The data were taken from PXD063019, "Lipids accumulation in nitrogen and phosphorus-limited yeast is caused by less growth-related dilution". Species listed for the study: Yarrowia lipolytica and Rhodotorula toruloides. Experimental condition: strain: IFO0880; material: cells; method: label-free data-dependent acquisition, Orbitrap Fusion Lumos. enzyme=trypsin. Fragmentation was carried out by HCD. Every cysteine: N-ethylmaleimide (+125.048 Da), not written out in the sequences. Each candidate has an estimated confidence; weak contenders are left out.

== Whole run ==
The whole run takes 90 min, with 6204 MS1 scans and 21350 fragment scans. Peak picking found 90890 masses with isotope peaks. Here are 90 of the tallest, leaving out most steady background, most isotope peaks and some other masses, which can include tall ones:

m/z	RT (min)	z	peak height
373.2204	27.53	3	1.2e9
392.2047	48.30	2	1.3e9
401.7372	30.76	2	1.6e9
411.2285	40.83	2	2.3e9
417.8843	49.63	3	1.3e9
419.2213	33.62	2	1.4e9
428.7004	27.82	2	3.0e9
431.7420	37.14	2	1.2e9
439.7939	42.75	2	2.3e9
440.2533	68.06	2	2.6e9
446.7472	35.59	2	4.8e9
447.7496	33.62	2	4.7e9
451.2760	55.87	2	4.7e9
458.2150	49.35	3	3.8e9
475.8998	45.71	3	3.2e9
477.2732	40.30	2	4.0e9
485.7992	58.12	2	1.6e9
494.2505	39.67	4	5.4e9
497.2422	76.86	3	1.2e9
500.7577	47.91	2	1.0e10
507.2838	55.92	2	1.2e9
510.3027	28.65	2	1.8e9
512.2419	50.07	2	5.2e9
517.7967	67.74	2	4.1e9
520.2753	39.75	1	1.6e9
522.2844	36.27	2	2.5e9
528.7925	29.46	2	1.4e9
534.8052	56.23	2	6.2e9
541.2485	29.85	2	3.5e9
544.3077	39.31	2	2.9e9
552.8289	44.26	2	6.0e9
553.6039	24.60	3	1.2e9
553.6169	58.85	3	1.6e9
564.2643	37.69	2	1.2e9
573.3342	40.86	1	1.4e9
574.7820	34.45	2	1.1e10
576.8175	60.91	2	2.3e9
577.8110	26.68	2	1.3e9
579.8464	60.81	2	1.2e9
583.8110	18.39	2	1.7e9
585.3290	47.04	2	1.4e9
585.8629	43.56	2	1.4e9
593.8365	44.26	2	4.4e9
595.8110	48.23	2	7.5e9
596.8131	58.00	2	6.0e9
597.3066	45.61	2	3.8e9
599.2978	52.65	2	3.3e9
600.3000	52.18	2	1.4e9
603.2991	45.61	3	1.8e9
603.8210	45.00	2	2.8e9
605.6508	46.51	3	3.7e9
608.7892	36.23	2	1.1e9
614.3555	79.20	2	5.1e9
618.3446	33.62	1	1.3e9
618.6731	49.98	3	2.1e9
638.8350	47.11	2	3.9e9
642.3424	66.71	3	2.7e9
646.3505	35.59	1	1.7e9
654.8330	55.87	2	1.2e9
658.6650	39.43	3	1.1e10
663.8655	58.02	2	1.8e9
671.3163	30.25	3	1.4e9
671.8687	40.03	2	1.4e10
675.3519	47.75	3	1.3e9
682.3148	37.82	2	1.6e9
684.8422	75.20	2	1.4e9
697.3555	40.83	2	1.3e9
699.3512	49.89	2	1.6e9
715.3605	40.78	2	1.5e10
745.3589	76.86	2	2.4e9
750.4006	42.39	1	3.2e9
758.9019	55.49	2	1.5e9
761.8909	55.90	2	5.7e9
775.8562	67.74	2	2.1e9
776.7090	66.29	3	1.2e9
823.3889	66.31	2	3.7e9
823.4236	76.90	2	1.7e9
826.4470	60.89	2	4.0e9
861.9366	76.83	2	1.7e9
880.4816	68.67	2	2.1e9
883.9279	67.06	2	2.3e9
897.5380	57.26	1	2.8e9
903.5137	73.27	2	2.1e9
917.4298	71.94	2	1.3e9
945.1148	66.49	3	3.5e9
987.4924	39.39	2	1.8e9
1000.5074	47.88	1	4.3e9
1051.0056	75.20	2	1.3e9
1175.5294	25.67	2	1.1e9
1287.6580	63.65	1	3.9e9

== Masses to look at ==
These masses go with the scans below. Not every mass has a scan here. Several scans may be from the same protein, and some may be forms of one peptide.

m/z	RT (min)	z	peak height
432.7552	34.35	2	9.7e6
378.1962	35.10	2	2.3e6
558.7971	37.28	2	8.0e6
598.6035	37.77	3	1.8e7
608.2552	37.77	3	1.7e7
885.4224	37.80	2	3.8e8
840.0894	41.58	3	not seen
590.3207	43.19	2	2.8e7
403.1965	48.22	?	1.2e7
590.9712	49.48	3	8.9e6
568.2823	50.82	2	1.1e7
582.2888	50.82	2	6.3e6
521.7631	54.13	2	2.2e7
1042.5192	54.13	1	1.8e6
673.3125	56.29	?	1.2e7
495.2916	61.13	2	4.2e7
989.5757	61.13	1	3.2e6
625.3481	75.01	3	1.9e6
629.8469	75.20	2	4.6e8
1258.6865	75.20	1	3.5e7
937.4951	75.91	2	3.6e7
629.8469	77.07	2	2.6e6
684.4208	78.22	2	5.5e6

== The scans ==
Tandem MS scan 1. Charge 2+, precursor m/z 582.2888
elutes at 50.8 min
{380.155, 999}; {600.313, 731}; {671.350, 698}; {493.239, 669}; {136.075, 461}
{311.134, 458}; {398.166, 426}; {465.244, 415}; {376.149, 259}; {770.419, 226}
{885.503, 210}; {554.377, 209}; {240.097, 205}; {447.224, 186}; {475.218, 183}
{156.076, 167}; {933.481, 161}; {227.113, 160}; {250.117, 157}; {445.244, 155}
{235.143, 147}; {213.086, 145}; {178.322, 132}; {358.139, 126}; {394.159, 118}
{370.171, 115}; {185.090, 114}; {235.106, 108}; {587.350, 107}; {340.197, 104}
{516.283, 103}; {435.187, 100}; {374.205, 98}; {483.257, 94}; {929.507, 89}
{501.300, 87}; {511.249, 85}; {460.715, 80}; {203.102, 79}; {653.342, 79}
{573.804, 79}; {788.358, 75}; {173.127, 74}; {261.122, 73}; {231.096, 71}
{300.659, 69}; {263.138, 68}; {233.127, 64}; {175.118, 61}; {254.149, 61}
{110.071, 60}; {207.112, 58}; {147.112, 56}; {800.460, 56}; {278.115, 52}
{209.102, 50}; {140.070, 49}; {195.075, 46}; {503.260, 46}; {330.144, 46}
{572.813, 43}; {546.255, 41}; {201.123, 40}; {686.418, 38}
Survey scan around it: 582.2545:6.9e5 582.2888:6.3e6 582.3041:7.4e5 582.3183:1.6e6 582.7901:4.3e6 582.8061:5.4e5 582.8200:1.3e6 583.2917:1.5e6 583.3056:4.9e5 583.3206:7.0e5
Likeliest peptide: ETYVAPYLAH, probability 99%
From: BY PROTMAP: gi|472586193|gb|EMS23721.1| elongation factor 3 [Rhodosporidium toruloides NP11] gi|647397721|emb|CDR40957.1| RHTO0S05e09714g1_1 [Rhodosporidium toruloides] (FGENESH: predicted gene_12.262, A0A0K3CSR9)
Ions assigned: imm. H 110.07; imm. Y 136.08; y1 156.08; a2 203.10; y2-H2O 209.10; b2-H2O 213.09; y2 227.11; b2 231.10; int. PY-CO 233.13; int. YV-CO 235.14; int. PY 261.12; int. YV 263.14; y5(2+) 300.66; y3 340.20; int. PYL 374.21; b3-H2O 376.15; b3 394.16; int. APYL 445.24; b4-H2O 475.22; y4 503.26; b5-H2O 546.26; y5 600.31; y6 671.35; y7 770.42; y8 933.48

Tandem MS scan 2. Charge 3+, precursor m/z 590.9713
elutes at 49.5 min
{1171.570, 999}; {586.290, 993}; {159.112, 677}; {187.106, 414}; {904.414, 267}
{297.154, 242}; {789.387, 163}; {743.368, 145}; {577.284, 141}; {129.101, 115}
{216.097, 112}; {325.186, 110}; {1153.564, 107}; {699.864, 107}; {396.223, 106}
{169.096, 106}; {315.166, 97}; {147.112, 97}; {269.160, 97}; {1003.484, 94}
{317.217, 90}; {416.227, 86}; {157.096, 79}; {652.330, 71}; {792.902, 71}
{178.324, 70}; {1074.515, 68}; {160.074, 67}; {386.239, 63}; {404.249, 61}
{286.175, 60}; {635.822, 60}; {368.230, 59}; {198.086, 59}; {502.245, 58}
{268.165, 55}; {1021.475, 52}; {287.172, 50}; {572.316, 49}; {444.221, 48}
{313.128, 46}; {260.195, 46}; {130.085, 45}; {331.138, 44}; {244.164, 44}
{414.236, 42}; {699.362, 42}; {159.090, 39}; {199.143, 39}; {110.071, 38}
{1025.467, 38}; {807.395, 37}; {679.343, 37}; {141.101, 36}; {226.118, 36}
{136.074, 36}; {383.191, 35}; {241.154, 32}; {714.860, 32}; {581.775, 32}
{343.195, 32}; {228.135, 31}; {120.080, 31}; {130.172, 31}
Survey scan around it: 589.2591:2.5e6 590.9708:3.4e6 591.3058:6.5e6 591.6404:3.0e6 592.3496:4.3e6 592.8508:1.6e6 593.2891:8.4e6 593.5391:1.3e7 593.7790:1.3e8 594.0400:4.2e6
Likeliest peptide: SVVGASVPAVDHFSEAAK, probability 99%
From: BY PROTMAP: gi|472586193|gb|EMS23721.1| elongation factor 3 [Rhodosporidium toruloides NP11] gi|647397721|emb|CDR40957.1| RHTO0S05e09714g1_1 [Rhodosporidium toruloides] (FGENESH: predicted gene_12.262, A0A0K3CSR9)
Ions assigned: imm. H 110.07; imm. F 120.08; y1-H2O 129.10; y1-NH3 130.09; y1 147.11; int. VG 157.10; a2 159.11; b2-H2O 169.10; b2 187.11; int. GAS-H2O 198.09; int. VV 199.14; int. GAS 216.10; int. VGA 228.14; b3-H2O 268.17; b3 286.18; int. VGAS 315.17; b4-H2O 325.19; b4 343.20; int. PAVD 383.19; a5 386.24; b5-H2O 396.22; b5 414.24; y9(2+) 502.25; y11-H2O(2+) 577.28; y11(2+) 586.29; y12(2+) 635.82; y6 652.33; y13(2+) 679.34; y14(2+) 714.86; y15(2+) 743.37; y7 789.39; y16(2+) 792.90; y8 904.41; y9 1003.48; y10 1074.52; y11-H2O 1153.56; y11 1171.57

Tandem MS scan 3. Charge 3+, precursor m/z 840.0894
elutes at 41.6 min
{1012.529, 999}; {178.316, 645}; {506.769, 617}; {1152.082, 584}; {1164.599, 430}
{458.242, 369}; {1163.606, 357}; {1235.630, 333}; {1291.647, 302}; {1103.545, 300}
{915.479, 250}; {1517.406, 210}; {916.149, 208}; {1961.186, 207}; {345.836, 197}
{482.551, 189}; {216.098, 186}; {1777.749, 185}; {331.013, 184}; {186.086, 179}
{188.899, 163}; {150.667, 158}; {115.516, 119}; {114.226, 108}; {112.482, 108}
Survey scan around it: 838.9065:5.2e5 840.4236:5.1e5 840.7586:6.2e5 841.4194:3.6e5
Likeliest peptide: SQPPPQNGAQSPAFVPPPSPHPQR, probability 60%
From: HbrB-like-domain containing protein (AAT19DRAFT_14571, A0A2T0A872), if the peptide is right
Ions assigned: b2 216.10; y8(2+) 458.24; y9(2+) 506.77; y8 915.48; y9 1012.53; y22(2+) 1152.08

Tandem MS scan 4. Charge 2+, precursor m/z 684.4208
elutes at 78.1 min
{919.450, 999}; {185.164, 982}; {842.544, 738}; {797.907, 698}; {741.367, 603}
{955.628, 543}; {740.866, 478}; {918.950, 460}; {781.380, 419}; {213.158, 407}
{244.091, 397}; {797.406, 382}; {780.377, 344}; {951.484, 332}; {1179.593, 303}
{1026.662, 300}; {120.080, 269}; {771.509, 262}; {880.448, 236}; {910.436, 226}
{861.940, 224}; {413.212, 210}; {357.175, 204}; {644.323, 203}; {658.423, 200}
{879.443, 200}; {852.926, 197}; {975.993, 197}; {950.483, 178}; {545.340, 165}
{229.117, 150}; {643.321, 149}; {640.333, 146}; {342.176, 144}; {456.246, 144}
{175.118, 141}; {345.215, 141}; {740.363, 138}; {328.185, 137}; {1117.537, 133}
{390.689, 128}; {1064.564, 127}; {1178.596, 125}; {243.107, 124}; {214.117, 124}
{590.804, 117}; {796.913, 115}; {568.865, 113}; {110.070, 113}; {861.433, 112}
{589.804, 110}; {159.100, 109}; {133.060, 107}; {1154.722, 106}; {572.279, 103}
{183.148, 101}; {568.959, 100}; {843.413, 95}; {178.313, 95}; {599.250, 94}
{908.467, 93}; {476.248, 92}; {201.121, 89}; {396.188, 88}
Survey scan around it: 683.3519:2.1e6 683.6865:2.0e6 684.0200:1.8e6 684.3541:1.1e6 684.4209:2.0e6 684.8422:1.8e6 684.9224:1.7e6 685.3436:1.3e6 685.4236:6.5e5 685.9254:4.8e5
Likeliest peptide: VNQAIALITIGVR, probability 99%
From: 40S ribosomal protein s5 (Rt10032_c05g2268, A0A511KD00)
Ions assigned: y1 175.12; b2 214.12; b3 342.18; b4-NH3 396.19; b4 413.21; y5 545.34; y11-H2O(2+) 568.87; y6 658.42; y7 771.51; y8 842.54; y9 955.63; y10 1026.66; y11 1154.72
Probably co-isolated: VLDQLDSVDLAVHASFYR (3+), giving b2 213.16; b3 328.19; b4 456.25; y4 572.28; y5 643.32; y6 780.38; y7 879.44; y8 950.48; y10 1178.60

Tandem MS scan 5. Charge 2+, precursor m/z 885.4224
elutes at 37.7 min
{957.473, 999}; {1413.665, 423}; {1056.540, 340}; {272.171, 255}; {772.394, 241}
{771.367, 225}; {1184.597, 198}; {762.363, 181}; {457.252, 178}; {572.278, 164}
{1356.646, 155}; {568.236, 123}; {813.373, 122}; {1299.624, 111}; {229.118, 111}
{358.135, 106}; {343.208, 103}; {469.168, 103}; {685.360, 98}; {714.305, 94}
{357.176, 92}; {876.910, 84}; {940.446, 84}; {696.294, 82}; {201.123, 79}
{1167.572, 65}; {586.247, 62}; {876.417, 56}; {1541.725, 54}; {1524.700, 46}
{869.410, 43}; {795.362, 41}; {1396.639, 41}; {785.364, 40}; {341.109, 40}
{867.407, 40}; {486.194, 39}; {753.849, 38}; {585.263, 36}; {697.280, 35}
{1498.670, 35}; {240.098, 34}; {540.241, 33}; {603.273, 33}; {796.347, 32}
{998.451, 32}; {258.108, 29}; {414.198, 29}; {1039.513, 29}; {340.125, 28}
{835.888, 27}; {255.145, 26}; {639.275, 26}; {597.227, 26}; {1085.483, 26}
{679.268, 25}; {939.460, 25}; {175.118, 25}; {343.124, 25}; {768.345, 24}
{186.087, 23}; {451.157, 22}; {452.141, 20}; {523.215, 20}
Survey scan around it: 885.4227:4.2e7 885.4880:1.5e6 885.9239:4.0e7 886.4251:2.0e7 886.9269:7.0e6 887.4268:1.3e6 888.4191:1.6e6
Likeliest peptide: VEQGGDQVANSLDNAPR, probability 99%
From: BY PROTMAP: gi|342321575|gb|EGU13508.1| Thioredoxin-like protein 5 [Rhodotorula glutinis ATCC 204091] (FGENESH: predicted gene_8.179, A0A0K3CHP2)
Ions assigned: y1 175.12; int. QG 186.09; a2 201.12; b2 229.12; int. EQ-H2O 240.10; y2-NH3 255.15; int. EQ 258.11; y2 272.17; y3 343.21; b3 357.18; int. QGGD 358.14; b4 414.20; y4 457.25; b6-H2O 568.24; y5 572.28; b6 586.25; y6 685.36; b7-H2O 696.29; b7-NH3 697.28; b7 714.31; y15-H2O(2+) 762.36; y15(2+) 771.37; y7 772.39; b8-H2O 795.36; b8-NH3 796.35; b8 813.37; y16(2+) 835.89; y8-NH3 869.41; precursor-H2O(2+) 876.42; precursor-NH3(2+) 876.91; y9-H2O 939.46; y9-NH3 940.45; y9 957.47; b10 998.45; y10-NH3 1039.51; y10 1056.54; b11 1085.48; y11-NH3 1167.57; y11 1184.60; y12 1299.62; y13 1356.65; y14-NH3 1396.64; y14 1413.67; b15 1498.67; y15-NH3 1524.70; y15 1541.73

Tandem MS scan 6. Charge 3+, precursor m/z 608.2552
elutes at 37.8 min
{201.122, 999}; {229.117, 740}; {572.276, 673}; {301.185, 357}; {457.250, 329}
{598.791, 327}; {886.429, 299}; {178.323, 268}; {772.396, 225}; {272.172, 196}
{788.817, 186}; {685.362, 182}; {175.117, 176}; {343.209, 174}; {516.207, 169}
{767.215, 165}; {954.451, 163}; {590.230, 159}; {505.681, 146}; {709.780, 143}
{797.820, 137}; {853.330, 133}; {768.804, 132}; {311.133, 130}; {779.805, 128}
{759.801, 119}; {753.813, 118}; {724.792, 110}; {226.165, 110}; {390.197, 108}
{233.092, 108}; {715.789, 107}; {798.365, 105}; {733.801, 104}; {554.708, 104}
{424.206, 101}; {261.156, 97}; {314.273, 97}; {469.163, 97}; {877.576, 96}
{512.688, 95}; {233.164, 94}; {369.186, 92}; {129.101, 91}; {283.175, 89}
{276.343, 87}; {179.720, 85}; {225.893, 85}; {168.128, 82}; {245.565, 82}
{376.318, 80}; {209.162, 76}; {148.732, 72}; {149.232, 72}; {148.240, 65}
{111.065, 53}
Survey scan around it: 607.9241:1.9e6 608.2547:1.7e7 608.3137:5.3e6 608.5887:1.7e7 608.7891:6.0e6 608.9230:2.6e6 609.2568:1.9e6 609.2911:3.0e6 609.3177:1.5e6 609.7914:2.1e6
Relative to scan 5, this peptide measures about 52.91 Da heavier. Shared peaks include scan 5's b2, y1, y2, y3, y4, y5, y6 and y7. Moved by the same mass, divided by the ion's charge: that scan's b7 to 767.22, y15(2+) to 797.82.
Likeliest peptide: VEQGGDQVANSLDNAPR plus an iron(III) ion in place of three protons (+52.911 Da), site not determined, probability 90%
From: BY PROTMAP: gi|342321575|gb|EGU13508.1| Thioredoxin-like protein 5 [Rhodotorula glutinis ATCC 204091] (FGENESH: predicted gene_8.179, A0A0K3CHP2)
Ions assigned: y1 175.12; a2 201.12; b2 229.12; y2 272.17; y3 343.21; y4 457.25; y5 572.28; y6 685.36; y14-H2O(2+) 724.79; y14(2+) 733.80; b7 767.22; y7 772.40; y15-H2O(2+) 788.82; y15(2+) 797.82; y16-H2O(2+) 853.33; y8 886.43

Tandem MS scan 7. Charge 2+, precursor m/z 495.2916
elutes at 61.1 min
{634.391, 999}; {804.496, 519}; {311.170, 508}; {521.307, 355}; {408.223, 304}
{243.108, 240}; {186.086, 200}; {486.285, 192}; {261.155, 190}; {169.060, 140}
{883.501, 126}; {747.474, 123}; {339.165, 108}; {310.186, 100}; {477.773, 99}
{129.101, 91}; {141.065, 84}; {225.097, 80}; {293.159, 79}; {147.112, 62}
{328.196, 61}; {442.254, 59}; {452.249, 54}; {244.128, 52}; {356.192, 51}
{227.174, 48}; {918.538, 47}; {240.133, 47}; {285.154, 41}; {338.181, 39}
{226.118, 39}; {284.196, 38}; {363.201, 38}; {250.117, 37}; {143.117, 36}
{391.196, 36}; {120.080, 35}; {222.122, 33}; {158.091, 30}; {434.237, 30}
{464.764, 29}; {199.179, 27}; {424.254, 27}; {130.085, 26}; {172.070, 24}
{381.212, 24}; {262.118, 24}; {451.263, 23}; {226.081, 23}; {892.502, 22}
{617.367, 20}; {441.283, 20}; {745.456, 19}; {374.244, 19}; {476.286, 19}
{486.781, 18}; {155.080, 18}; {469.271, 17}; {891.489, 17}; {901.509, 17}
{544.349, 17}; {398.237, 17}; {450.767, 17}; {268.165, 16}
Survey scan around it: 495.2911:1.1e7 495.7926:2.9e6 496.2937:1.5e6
Likeliest peptide: ANGILLFNK, probability 99%
From: 40S ribosomal protein s5 (Rt10032_c05g2268, A0A511KD00)
Ions assigned: imm. F 120.08; y1-H2O 129.10; y1-NH3 130.09; y1 147.11; a2 158.09; b2-NH3 169.06; int. NG 172.07; b2 186.09; int. IL-CO 199.18; b3-H2O 225.10; b3-NH3 226.08; int. IL 227.17; b3 243.11; y2-NH3 244.13; y2 261.16; int. FN 262.12; int. GIL 284.20; int. NGI 285.15; a4 328.20; b4-H2O 338.18; b4-NH3 339.17; b4 356.19; y6(2+) 374.24; y3-NH3 391.20; int. NGIL 398.24; y3 408.22; a5 441.28; b5-H2O 451.26; b5-NH3 452.25; b5 469.27; precursor-H2O(2+) 486.29; precursor-NH3(2+) 486.78; y4 521.31; y5-NH3 617.37; y5 634.39; y6 747.47; y7 804.50; y8-NH3 901.51; y8 918.54

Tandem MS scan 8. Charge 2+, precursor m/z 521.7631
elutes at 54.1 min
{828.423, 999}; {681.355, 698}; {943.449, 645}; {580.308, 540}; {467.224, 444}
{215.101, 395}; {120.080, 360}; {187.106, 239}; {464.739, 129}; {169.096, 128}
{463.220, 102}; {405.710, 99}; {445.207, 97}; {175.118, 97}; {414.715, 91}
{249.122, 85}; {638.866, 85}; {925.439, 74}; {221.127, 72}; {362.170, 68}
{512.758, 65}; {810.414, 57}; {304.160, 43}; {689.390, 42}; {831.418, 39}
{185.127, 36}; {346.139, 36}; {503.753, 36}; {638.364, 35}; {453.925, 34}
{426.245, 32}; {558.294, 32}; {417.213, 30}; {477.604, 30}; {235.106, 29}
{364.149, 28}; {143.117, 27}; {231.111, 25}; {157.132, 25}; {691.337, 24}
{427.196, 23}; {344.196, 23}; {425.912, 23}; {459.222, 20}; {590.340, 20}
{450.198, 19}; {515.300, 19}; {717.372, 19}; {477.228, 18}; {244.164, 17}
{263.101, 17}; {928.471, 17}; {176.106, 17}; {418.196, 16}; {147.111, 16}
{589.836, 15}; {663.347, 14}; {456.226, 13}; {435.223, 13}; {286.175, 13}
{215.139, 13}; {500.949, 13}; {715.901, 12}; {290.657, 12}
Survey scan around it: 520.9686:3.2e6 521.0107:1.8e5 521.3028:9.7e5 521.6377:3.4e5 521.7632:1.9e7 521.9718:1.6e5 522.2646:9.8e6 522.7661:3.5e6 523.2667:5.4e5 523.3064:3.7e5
Likeliest peptide: VDFTIYER, probability 90% / VDFTLYER, probability 5%
I/L variants: identical fragment masses.
From: Monooxygenase (AAT19DRAFT_9553, A0A2T0A2H6)
Ions assigned, assuming the first: imm. F 120.08; y1 175.12; a2 187.11; b2 215.10; int. TI 215.14; int. FT-CO 221.13; int. FT-H2O 231.11; int. DF-CO 235.11; int. FT 249.12; int. DF 263.10; y4(2+) 290.66; y2 304.16; int. DFT-H2O 346.14; b3 362.17; int. DFT 364.15; y6-H2O(2+) 405.71; y6(2+) 414.72; a4 435.22; b4-H2O 445.21; y3-NH3 450.20; b4 463.22; y3 467.22; precursor-H2O(2+) 512.76; b5-H2O 558.29; y4 580.31; y5-H2O 663.35; y5 681.36; y6-H2O 810.41; y6 828.42; y7-H2O 925.44; y7 943.45

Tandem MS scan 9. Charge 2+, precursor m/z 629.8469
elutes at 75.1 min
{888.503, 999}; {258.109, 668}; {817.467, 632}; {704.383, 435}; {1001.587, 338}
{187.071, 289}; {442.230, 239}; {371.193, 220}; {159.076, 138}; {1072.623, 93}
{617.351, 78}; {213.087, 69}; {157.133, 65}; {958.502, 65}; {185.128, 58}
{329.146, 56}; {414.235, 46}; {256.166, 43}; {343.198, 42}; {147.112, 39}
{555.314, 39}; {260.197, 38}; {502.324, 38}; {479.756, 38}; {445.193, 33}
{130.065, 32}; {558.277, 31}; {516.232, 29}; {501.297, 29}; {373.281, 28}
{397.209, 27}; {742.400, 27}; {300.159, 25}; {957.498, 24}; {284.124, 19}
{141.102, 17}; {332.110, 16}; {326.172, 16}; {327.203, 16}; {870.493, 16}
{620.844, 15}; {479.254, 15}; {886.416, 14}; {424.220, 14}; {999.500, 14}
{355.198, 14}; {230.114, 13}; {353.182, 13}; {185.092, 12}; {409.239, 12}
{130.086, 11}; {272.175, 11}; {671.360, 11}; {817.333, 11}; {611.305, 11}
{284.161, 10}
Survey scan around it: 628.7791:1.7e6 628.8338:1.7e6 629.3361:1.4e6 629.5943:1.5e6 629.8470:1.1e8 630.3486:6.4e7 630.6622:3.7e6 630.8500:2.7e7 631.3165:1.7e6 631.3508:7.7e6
Likeliest peptide: DAALAISDELLK, probability 99%
From: BY PROTMAP: gi|472586193|gb|EMS23721.1| elongation factor 3 [Rhodosporidium toruloides NP11] gi|647397721|emb|CDR40957.1| RHTO0S05e09714g1_1 [Rhodosporidium toruloides] (FGENESH: predicted gene_12.262, A0A0K3CSR9)
Ions assigned: y1-NH3 130.09; y1 147.11; int. AL-CO 157.13; a2 159.08; int. AL 185.13; b2 187.07; a3 230.11; int. AAL 256.17; b3 258.11; y2 260.20; int. AALA 327.20; int. SDE 332.11; a4 343.20; b4-H2O 353.18; b4 371.19; y3 373.28; y7(2+) 409.24; a5 414.24; b5-H2O 424.22; b5 442.23; int. ISDE 445.19; y9(2+) 501.30; y4 502.32; b6 555.31; y5 617.35; precursor-H2O(2+) 620.84; y6 704.38; y7 817.47; y8-H2O 870.49; b9 886.42; y8 888.50; b10 999.50; y9 1001.59; y10 1072.62

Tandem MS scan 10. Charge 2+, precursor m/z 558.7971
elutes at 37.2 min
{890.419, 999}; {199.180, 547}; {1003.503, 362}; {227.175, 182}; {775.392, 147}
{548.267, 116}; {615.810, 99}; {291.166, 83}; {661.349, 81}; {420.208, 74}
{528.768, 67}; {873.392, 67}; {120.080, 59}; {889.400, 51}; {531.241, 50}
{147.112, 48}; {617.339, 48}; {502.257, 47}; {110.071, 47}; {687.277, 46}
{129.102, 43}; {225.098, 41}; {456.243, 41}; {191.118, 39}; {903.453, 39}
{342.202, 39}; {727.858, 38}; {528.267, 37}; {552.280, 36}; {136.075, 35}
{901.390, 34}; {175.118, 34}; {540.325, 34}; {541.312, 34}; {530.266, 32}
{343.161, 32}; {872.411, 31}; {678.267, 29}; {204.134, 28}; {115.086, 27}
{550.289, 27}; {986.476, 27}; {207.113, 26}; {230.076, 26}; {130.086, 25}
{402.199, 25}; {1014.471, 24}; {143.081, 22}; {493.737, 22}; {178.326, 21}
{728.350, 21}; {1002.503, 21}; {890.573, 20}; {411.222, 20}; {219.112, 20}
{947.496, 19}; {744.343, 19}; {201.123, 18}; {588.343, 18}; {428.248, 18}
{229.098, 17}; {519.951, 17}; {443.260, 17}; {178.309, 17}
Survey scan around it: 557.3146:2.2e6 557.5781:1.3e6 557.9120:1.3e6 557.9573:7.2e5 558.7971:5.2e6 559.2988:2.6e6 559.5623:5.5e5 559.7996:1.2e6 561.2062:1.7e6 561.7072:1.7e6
Likeliest peptide: ILDNLQESGK, probability 99%
From: BY PROTMAP: gi|472586193|gb|EMS23721.1| elongation factor 3 [Rhodosporidium toruloides NP11] gi|647397721|emb|CDR40957.1| RHTO0S05e09714g1_1 [Rhodosporidium toruloides] (FGENESH: predicted gene_12.262, A0A0K3CSR9)
Ions assigned: y1-H2O 129.10; y1-NH3 130.09; y1 147.11; a2 199.18; y2 204.13; b2 227.18; int. DN 230.08; y3 291.17; b3 342.20; int. LDN 343.16; y4-H2O 402.20; y4 420.21; a4 428.25; b4 456.24; y9-NH3(2+) 493.74; y9(2+) 502.26; y5-NH3 531.24; y5 548.27; precursor-NH3(2+) 550.29; y6 661.35; y7 775.39; y8-H2O 872.41; y8-NH3 873.39; y8 890.42; y9-NH3 986.48; y9 1003.50

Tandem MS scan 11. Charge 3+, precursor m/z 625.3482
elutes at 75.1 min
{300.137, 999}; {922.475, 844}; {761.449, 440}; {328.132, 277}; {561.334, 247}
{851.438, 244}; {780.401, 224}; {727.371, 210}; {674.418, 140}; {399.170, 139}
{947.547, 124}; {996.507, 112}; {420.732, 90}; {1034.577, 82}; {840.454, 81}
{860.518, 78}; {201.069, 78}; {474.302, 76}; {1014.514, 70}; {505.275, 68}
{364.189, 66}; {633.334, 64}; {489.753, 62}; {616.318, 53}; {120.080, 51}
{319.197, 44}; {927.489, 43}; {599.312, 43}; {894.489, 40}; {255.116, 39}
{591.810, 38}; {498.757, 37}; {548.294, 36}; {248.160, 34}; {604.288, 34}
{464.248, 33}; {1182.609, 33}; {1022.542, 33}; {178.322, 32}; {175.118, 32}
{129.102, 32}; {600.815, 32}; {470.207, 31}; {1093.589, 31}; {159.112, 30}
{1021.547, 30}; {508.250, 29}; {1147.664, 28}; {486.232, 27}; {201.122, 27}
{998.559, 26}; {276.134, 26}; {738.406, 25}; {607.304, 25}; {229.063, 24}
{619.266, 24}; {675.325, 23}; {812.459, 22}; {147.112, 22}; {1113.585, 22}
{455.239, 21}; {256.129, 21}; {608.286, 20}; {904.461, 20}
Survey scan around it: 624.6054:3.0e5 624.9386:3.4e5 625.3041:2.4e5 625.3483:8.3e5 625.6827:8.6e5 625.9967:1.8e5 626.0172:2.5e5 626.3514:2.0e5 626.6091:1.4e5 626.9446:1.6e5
Likeliest peptide: VRDDLQLSSVSLSSVLR, probability 99%
From: Ornithine decarboxylase antizyme (FGENESH: predicted gene_3.571, A0A0K3C954)
Ions assigned: b2-NH3(2+) 120.08; y1 175.12; b6(2+) 364.19; b7(2+) 420.73; b8-H2O(2+) 455.24; b8(2+) 464.25; y4 474.30; b4 486.23; b9-H2O(2+) 498.76; b10-H2O(2+) 548.29; y5 561.33; b11-H2O(2+) 591.81; b5 599.31; b11(2+) 600.82; y6 674.42; b6 727.37; y7 761.45; a7 812.46; b7 840.45; y8 860.52; b8 927.49; y9 947.55; b9-H2O 996.51; b9 1014.51; y10 1034.58; b10 1113.59; y11 1147.66; b11-H2O 1182.61

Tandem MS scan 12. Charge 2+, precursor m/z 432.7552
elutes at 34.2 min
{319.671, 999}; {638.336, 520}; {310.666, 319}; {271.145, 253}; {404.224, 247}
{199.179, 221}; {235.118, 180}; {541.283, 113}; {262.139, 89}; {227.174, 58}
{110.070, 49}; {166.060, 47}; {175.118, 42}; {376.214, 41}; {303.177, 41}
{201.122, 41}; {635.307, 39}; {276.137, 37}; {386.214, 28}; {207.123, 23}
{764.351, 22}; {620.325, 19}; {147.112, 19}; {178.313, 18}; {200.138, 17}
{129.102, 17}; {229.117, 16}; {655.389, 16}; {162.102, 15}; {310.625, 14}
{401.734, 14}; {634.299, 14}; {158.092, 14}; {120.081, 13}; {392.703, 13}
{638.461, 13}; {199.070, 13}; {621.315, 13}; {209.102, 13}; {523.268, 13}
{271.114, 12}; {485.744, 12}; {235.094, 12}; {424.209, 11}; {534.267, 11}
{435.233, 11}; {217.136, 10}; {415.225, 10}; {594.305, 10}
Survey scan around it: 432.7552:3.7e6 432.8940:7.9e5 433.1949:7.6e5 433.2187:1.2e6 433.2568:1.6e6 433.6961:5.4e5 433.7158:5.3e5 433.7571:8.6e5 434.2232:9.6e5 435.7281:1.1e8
Likeliest peptide: LLPHTAGR, probability 99%
From: 40S ribosomal protein s5 (Rt10032_c05g2268, A0A511KD00)
Ions assigned: imm. H 110.07; y1-NH3 158.09; y1 175.12; a2 199.18; int. PH-CO 207.12; b2 227.17; int. PH 235.12; y5-H2O(2+) 262.14; y5(2+) 271.15; y3 303.18; y6-H2O(2+) 310.67; y6(2+) 319.67; y7(2+) 376.21; y4-H2O 386.21; y4 404.22; y5-H2O 523.27; y5 541.28; y6-H2O 620.33; y6-NH3 621.32; y6 638.34

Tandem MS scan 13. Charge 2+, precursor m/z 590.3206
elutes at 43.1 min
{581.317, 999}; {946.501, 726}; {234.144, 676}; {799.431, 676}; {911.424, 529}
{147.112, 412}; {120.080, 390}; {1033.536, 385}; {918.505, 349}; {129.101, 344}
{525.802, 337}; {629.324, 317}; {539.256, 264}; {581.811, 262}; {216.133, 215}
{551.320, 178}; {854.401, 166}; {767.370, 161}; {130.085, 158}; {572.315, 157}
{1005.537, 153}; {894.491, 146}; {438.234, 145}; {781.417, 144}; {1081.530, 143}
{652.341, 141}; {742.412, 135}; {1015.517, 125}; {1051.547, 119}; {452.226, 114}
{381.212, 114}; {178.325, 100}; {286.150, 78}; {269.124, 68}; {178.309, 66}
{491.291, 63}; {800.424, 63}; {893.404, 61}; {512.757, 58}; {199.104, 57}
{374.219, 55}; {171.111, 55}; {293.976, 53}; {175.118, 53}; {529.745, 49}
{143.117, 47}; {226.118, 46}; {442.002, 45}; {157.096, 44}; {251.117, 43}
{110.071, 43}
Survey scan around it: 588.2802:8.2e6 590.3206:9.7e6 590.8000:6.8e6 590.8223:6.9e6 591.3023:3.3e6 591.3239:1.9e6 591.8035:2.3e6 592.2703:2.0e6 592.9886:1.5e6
Likeliest peptide: ERLTELGFSK, probability 99%
From: BY PROTMAP: gi|472586193|gb|EMS23721.1| elongation factor 3 [Rhodosporidium toruloides NP11] gi|647397721|emb|CDR40957.1| RHTO0S05e09714g1_1 [Rhodosporidium toruloides] (FGENESH: predicted gene_12.262, A0A0K3CSR9)
Ions assigned: imm. F 120.08; y1-H2O 129.10; y1-NH3 130.09; int. LG-CO 143.12; y1 147.11; int. LG 171.11; y2-H2O 216.13; y2 234.14; b2-NH3 269.12; b2 286.15; y3 381.21; y4 438.23; y9(2+) 525.80; y5 551.32; precursor-H2O(2+) 581.32; precursor-NH3(2+) 581.81; b5 629.32; b6 742.41; y7 781.42; b7 799.43; y8 894.49; a8 918.51; b8 946.50; a9 1005.54; b9-H2O 1015.52; b9 1033.54
Probably co-isolated: VGLGSDISGGYR (2+), giving b2 157.10; y1 175.12; y4 452.23; y5 539.26; y6 652.34; y7 767.37; y8 854.40; y9 911.42; y11 1081.53

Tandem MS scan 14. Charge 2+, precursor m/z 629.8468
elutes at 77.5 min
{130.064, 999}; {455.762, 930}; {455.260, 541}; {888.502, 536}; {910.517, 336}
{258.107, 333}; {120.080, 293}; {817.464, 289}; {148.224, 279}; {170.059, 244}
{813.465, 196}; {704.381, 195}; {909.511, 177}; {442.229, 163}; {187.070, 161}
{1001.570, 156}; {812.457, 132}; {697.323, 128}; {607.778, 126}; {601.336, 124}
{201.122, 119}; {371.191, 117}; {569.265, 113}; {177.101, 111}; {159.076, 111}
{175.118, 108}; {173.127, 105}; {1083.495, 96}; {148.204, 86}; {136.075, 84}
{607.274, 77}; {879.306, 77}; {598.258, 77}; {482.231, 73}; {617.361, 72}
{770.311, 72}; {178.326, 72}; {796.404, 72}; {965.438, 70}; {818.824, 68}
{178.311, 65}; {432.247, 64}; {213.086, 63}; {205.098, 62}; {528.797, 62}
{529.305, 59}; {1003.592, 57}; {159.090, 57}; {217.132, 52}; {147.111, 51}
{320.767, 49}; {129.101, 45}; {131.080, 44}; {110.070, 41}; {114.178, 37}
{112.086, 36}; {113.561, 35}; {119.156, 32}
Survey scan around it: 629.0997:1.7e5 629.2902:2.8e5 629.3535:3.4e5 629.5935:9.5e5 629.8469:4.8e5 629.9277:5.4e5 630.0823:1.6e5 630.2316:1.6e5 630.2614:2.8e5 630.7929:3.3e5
The same precursor as scan 9, but 2 min later. Recurring here: that scan's b2, b3, b4, b5, y1, y6, y7 and y8.
Likeliest peptide: DAALAISDELLK, probability 99%
From: BY PROTMAP: gi|472586193|gb|EMS23721.1| elongation factor 3 [Rhodosporidium toruloides NP11] gi|647397721|emb|CDR40957.1| RHTO0S05e09714g1_1 [Rhodosporidium toruloides] (FGENESH: predicted gene_12.262, A0A0K3CSR9)
Ions assigned: y1-H2O 129.10; y1 147.11; a2 159.08; b2 187.07; b3 258.11; b4 371.19; b5 442.23; y6 704.38; y7 817.46; y8 888.50

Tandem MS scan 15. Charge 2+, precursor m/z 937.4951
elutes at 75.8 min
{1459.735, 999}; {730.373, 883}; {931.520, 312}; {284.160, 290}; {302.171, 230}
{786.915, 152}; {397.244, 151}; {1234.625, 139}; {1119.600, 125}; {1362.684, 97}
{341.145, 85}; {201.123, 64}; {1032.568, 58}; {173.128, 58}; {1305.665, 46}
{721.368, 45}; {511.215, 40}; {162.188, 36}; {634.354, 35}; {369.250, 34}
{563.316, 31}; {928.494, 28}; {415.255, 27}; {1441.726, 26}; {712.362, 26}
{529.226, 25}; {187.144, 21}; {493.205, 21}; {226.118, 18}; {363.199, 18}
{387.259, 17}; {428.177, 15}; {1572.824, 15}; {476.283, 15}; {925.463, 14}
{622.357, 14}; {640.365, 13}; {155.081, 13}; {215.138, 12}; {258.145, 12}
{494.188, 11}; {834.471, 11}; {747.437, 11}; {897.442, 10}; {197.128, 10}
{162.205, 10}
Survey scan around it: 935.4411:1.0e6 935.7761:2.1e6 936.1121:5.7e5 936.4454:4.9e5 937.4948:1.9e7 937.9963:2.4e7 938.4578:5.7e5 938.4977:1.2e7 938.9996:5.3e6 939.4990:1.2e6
Likeliest peptide: SLTLPGADSTPSLASLTSR, probability 99%
From: Leucine carboxyl methyltransferase 1 (AAT19DRAFT_14800, A0A2T0A8V0)
Ions assigned: int. PG 155.08; a2 173.13; int. LT-CO 187.14; int. LT-H2O 197.13; b2 201.12; int. LT 215.14; int. PGA 226.12; b3-H2O 284.16; b3 302.17; int. PGAD 341.15; y3 363.20; a4 387.26; b4-H2O 397.24; b4 415.26; int. PGADS 428.18; y4 476.28; int. PGADST 529.23; y5 563.32; b7-H2O 622.36; y6 634.35; b7 640.37; y15-H2O(2+) 721.37; y15(2+) 730.37; y7 747.44; y16(2+) 786.92; y8 834.47; b10-H2O 925.46; precursor-H2O(2+) 928.49; y9 931.52; y10 1032.57; y11 1119.60; y12 1234.63; y13 1305.67; y14 1362.68; y15-H2O 1441.73; y15 1459.74; y16 1572.82

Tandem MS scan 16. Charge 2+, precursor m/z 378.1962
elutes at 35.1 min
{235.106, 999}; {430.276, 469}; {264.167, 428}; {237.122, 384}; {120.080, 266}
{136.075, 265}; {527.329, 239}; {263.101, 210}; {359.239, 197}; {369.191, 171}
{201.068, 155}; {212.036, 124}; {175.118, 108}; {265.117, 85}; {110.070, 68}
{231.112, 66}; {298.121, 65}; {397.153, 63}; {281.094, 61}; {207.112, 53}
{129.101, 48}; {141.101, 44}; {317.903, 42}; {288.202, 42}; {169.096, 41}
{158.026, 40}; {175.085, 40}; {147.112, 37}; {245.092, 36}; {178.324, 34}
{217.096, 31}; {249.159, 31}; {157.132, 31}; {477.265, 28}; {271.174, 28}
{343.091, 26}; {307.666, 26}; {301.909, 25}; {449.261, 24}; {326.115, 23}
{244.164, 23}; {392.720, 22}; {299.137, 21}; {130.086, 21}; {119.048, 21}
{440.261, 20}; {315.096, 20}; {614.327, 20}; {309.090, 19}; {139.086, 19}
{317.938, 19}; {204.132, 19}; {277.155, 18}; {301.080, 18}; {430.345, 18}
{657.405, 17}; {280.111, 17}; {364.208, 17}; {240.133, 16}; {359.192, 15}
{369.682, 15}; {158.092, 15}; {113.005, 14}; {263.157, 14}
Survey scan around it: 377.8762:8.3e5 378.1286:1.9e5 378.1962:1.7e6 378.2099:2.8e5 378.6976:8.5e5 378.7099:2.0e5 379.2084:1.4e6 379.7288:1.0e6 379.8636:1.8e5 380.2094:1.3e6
Likeliest peptide: no reliable match

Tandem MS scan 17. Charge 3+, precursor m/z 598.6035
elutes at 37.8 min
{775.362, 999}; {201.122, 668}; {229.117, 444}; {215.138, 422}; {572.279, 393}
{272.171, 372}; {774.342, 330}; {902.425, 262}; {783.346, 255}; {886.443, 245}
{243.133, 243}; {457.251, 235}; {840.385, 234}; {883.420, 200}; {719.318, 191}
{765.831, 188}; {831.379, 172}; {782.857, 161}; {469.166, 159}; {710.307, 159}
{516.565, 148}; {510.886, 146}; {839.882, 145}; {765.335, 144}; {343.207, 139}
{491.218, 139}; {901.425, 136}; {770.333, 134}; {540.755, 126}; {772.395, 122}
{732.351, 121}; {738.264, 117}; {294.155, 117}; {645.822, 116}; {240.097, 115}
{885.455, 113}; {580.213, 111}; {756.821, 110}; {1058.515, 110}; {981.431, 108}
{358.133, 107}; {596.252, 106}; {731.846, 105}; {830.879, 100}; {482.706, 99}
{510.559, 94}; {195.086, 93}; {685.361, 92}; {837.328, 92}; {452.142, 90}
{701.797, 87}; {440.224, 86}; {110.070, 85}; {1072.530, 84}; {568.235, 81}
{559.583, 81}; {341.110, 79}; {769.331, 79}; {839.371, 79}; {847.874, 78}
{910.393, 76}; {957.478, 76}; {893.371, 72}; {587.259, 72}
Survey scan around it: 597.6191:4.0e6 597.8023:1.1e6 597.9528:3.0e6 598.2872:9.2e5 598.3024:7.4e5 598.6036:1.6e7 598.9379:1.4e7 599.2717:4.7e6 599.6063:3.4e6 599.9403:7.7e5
Compared with scan 5, this peptide measures about 23.96 Da heavier. Recurring here: scan 5's b2, y2, y3, y4, y5, y6, y7 and y9. Moved by the same mass, divided by the ion's charge: scan 5's b7 to 738.26, b8 to 837.33, y15(2+) to 783.35, y16(2+) to 847.87.
Likeliest peptide: VEQGGDQVANSLDNAPR with an aluminium ion in place of three protons (+23.958 Da) (unlocalised), probability 90%
From: BY PROTMAP: gi|342321575|gb|EGU13508.1| Thioredoxin-like protein 5 [Rhodotorula glutinis ATCC 204091] (FGENESH: predicted gene_8.179, A0A0K3CHP2)
Ions assigned: a2 201.12; b2 229.12; y2 272.17; y3 343.21; y4-NH3 440.22; y4 457.25; y5 572.28; y6 685.36; y14-H2O(2+) 710.31; y14(2+) 719.32; b7 738.26; y7 772.40; y15-H2O(2+) 774.34; y15(2+) 783.35; b8 837.33; y16(2+) 847.87; y8 886.44; y9 957.48

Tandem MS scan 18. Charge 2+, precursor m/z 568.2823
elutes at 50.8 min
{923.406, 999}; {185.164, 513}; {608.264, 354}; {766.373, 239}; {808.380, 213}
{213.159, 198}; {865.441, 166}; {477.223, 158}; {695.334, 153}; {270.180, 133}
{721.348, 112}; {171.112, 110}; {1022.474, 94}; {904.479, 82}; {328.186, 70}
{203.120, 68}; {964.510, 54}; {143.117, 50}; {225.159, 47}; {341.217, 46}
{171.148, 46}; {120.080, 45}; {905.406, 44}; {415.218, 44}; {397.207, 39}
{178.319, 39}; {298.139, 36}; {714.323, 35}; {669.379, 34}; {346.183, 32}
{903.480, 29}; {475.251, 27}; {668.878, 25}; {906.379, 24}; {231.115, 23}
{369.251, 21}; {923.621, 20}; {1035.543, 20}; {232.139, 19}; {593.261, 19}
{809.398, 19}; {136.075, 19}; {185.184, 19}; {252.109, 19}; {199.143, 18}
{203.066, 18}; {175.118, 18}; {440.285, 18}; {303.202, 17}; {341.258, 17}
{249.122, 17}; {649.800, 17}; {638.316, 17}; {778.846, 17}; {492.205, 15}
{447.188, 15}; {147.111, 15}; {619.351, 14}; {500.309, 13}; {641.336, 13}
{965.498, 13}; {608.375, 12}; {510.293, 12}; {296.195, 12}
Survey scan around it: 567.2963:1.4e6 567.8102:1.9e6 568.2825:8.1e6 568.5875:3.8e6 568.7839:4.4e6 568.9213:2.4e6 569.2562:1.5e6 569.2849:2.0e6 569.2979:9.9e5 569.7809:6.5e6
Likeliest peptide: LVN[Deamidated]SLMMNGR, probability 99%
From: 40S ribosomal protein s5 (Rt10032_c05g2268, A0A511KD00)
Ions assigned: y1 175.12; a2 185.16; int. N[Deamidated]S 203.07; b2 213.16; y2 232.14; b3 328.19; y3 346.18; b4-H2O 397.21; b4 415.22; int. N[Deamidated]SLM 447.19; y4 477.22; b5-H2O 510.29; y5 608.26; b6-H2O 641.34; y6 721.35; y7 808.38; y8-NH3 906.38; y8 923.41; y9 1022.47

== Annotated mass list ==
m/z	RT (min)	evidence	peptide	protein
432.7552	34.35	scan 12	LLPHTAGR	40S ribosomal protein s5 (A0A511KD00)
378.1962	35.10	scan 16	unlabelled	-
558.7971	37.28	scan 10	ILDNLQESGK	BY PROTMAP: gi|472586193|gb|EMS23721.1| elongation factor 3 [Rhodosporidium toruloides NP11] gi|647397721|emb|CDR40957.1| RHTO0S05e09714g1_1 [Rhodosporidium toruloides] (A0A0K3CSR9)
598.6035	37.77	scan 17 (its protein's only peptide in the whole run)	VEQGGDQVANSLDNAPR + an aluminium ion in place of three protons (+23.958 Da) (site open)	BY PROTMAP: gi|342321575|gb|EGU13508.1| Thioredoxin-like protein 5 [Rhodotorula glutinis ATCC 204091] (A0A0K3CHP2) (rests on one peptide)
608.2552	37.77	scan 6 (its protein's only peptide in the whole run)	VEQGGDQVANSLDNAPR with an iron(III) ion in place of three protons (+52.911 Da) (unlocalised)	BY PROTMAP: gi|342321575|gb|EGU13508.1| Thioredoxin-like protein 5 [Rhodotorula glutinis ATCC 204091] (A0A0K3CHP2) (rests on one peptide)
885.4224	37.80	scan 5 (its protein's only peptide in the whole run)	VEQGGDQVANSLDNAPR	BY PROTMAP: gi|342321575|gb|EGU13508.1| Thioredoxin-like protein 5 [Rhodotorula glutinis ATCC 204091] (A0A0K3CHP2) (rests on one peptide)
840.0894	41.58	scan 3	SQPPPQNGAQSPAFVPPPSPHPQR (uncertain)	HbrB-like-domain containing protein (A0A2T0A872), if the peptide is right
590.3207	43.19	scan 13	ERLTELGFSK	BY PROTMAP: gi|472586193|gb|EMS23721.1| elongation factor 3 [Rhodosporidium toruloides NP11] gi|647397721|emb|CDR40957.1| RHTO0S05e09714g1_1 [Rhodosporidium toruloides] (A0A0K3CSR9)
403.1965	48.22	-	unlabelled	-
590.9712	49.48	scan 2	SVVGASVPAVDHFSEAAK	BY PROTMAP: gi|472586193|gb|EMS23721.1| elongation factor 3 [Rhodosporidium toruloides NP11] gi|647397721|emb|CDR40957.1| RHTO0S05e09714g1_1 [Rhodosporidium toruloides] (A0A0K3CSR9)
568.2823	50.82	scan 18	LVN[Deamidated]SLMMNGR	40S ribosomal protein s5 (A0A511KD00)
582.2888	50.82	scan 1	ETYVAPYLAH	BY PROTMAP: gi|472586193|gb|EMS23721.1| elongation factor 3 [Rhodosporidium toruloides NP11] gi|647397721|emb|CDR40957.1| RHTO0S05e09714g1_1 [Rhodosporidium toruloides] (A0A0K3CSR9)
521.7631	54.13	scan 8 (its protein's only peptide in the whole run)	VDFTIYER	Monooxygenase (A0A2T0A2H6) (rests on one peptide)
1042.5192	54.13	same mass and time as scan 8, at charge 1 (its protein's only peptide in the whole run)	VDFTIYER	Monooxygenase (A0A2T0A2H6) (rests on one peptide)
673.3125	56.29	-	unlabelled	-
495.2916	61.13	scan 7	ANGILLFNK	40S ribosomal protein s5 (A0A511KD00)
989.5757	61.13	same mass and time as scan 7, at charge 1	ANGILLFNK	40S ribosomal protein s5 (A0A511KD00)
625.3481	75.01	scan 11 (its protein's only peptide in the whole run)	VRDDLQLSSVSLSSVLR	Ornithine decarboxylase antizyme (A0A0K3C954) (rests on one peptide)
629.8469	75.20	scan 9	DAALAISDELLK	BY PROTMAP: gi|472586193|gb|EMS23721.1| elongation factor 3 [Rhodosporidium toruloides NP11] gi|647397721|emb|CDR40957.1| RHTO0S05e09714g1_1 [Rhodosporidium toruloides] (A0A0K3CSR9)
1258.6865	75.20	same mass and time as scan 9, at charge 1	DAALAISDELLK	BY PROTMAP: gi|472586193|gb|EMS23721.1| elongation factor 3 [Rhodosporidium toruloides NP11] gi|647397721|emb|CDR40957.1| RHTO0S05e09714g1_1 [Rhodosporidium toruloides] (A0A0K3CSR9)
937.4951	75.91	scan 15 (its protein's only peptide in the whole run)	SLTLPGADSTPSLASLTSR	Leucine carboxyl methyltransferase 1 (A0A2T0A8V0) (rests on one peptide)
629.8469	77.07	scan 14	DAALAISDELLK	BY PROTMAP: gi|472586193|gb|EMS23721.1| elongation factor 3 [Rhodosporidium toruloides NP11] gi|647397721|emb|CDR40957.1| RHTO0S05e09714g1_1 [Rhodosporidium toruloides] (A0A0K3CSR9)
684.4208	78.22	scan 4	VNQAIALITIGVR	40S ribosomal protein s5 (A0A511KD00)

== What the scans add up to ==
- Scans 1, 2, 9, 10, 13 and 14: 5 peptides of BY PROTMAP: gi|472586193|gb|EMS23721.1| elongation factor 3 [Rhodosporidium toruloides NP11] gi|647397721|emb|CDR40957.1| RHTO0S05e09714g1_1 [Rhodosporidium toruloides] (FGENESH: predicted gene_12.262, A0A0K3CSR9). These scans cover residues 101-110, 328-345, 397-406, 411-422 and 849-858 of its 1117 residues.
- Scans 4, 7, 12 and 18: 4 peptides of 40S ribosomal protein s5 (Rt10032_c05g2268, A0A511KD00). These scans cover residues 43-51, 75-82, 99-108 and 174-186 of its 231 residues.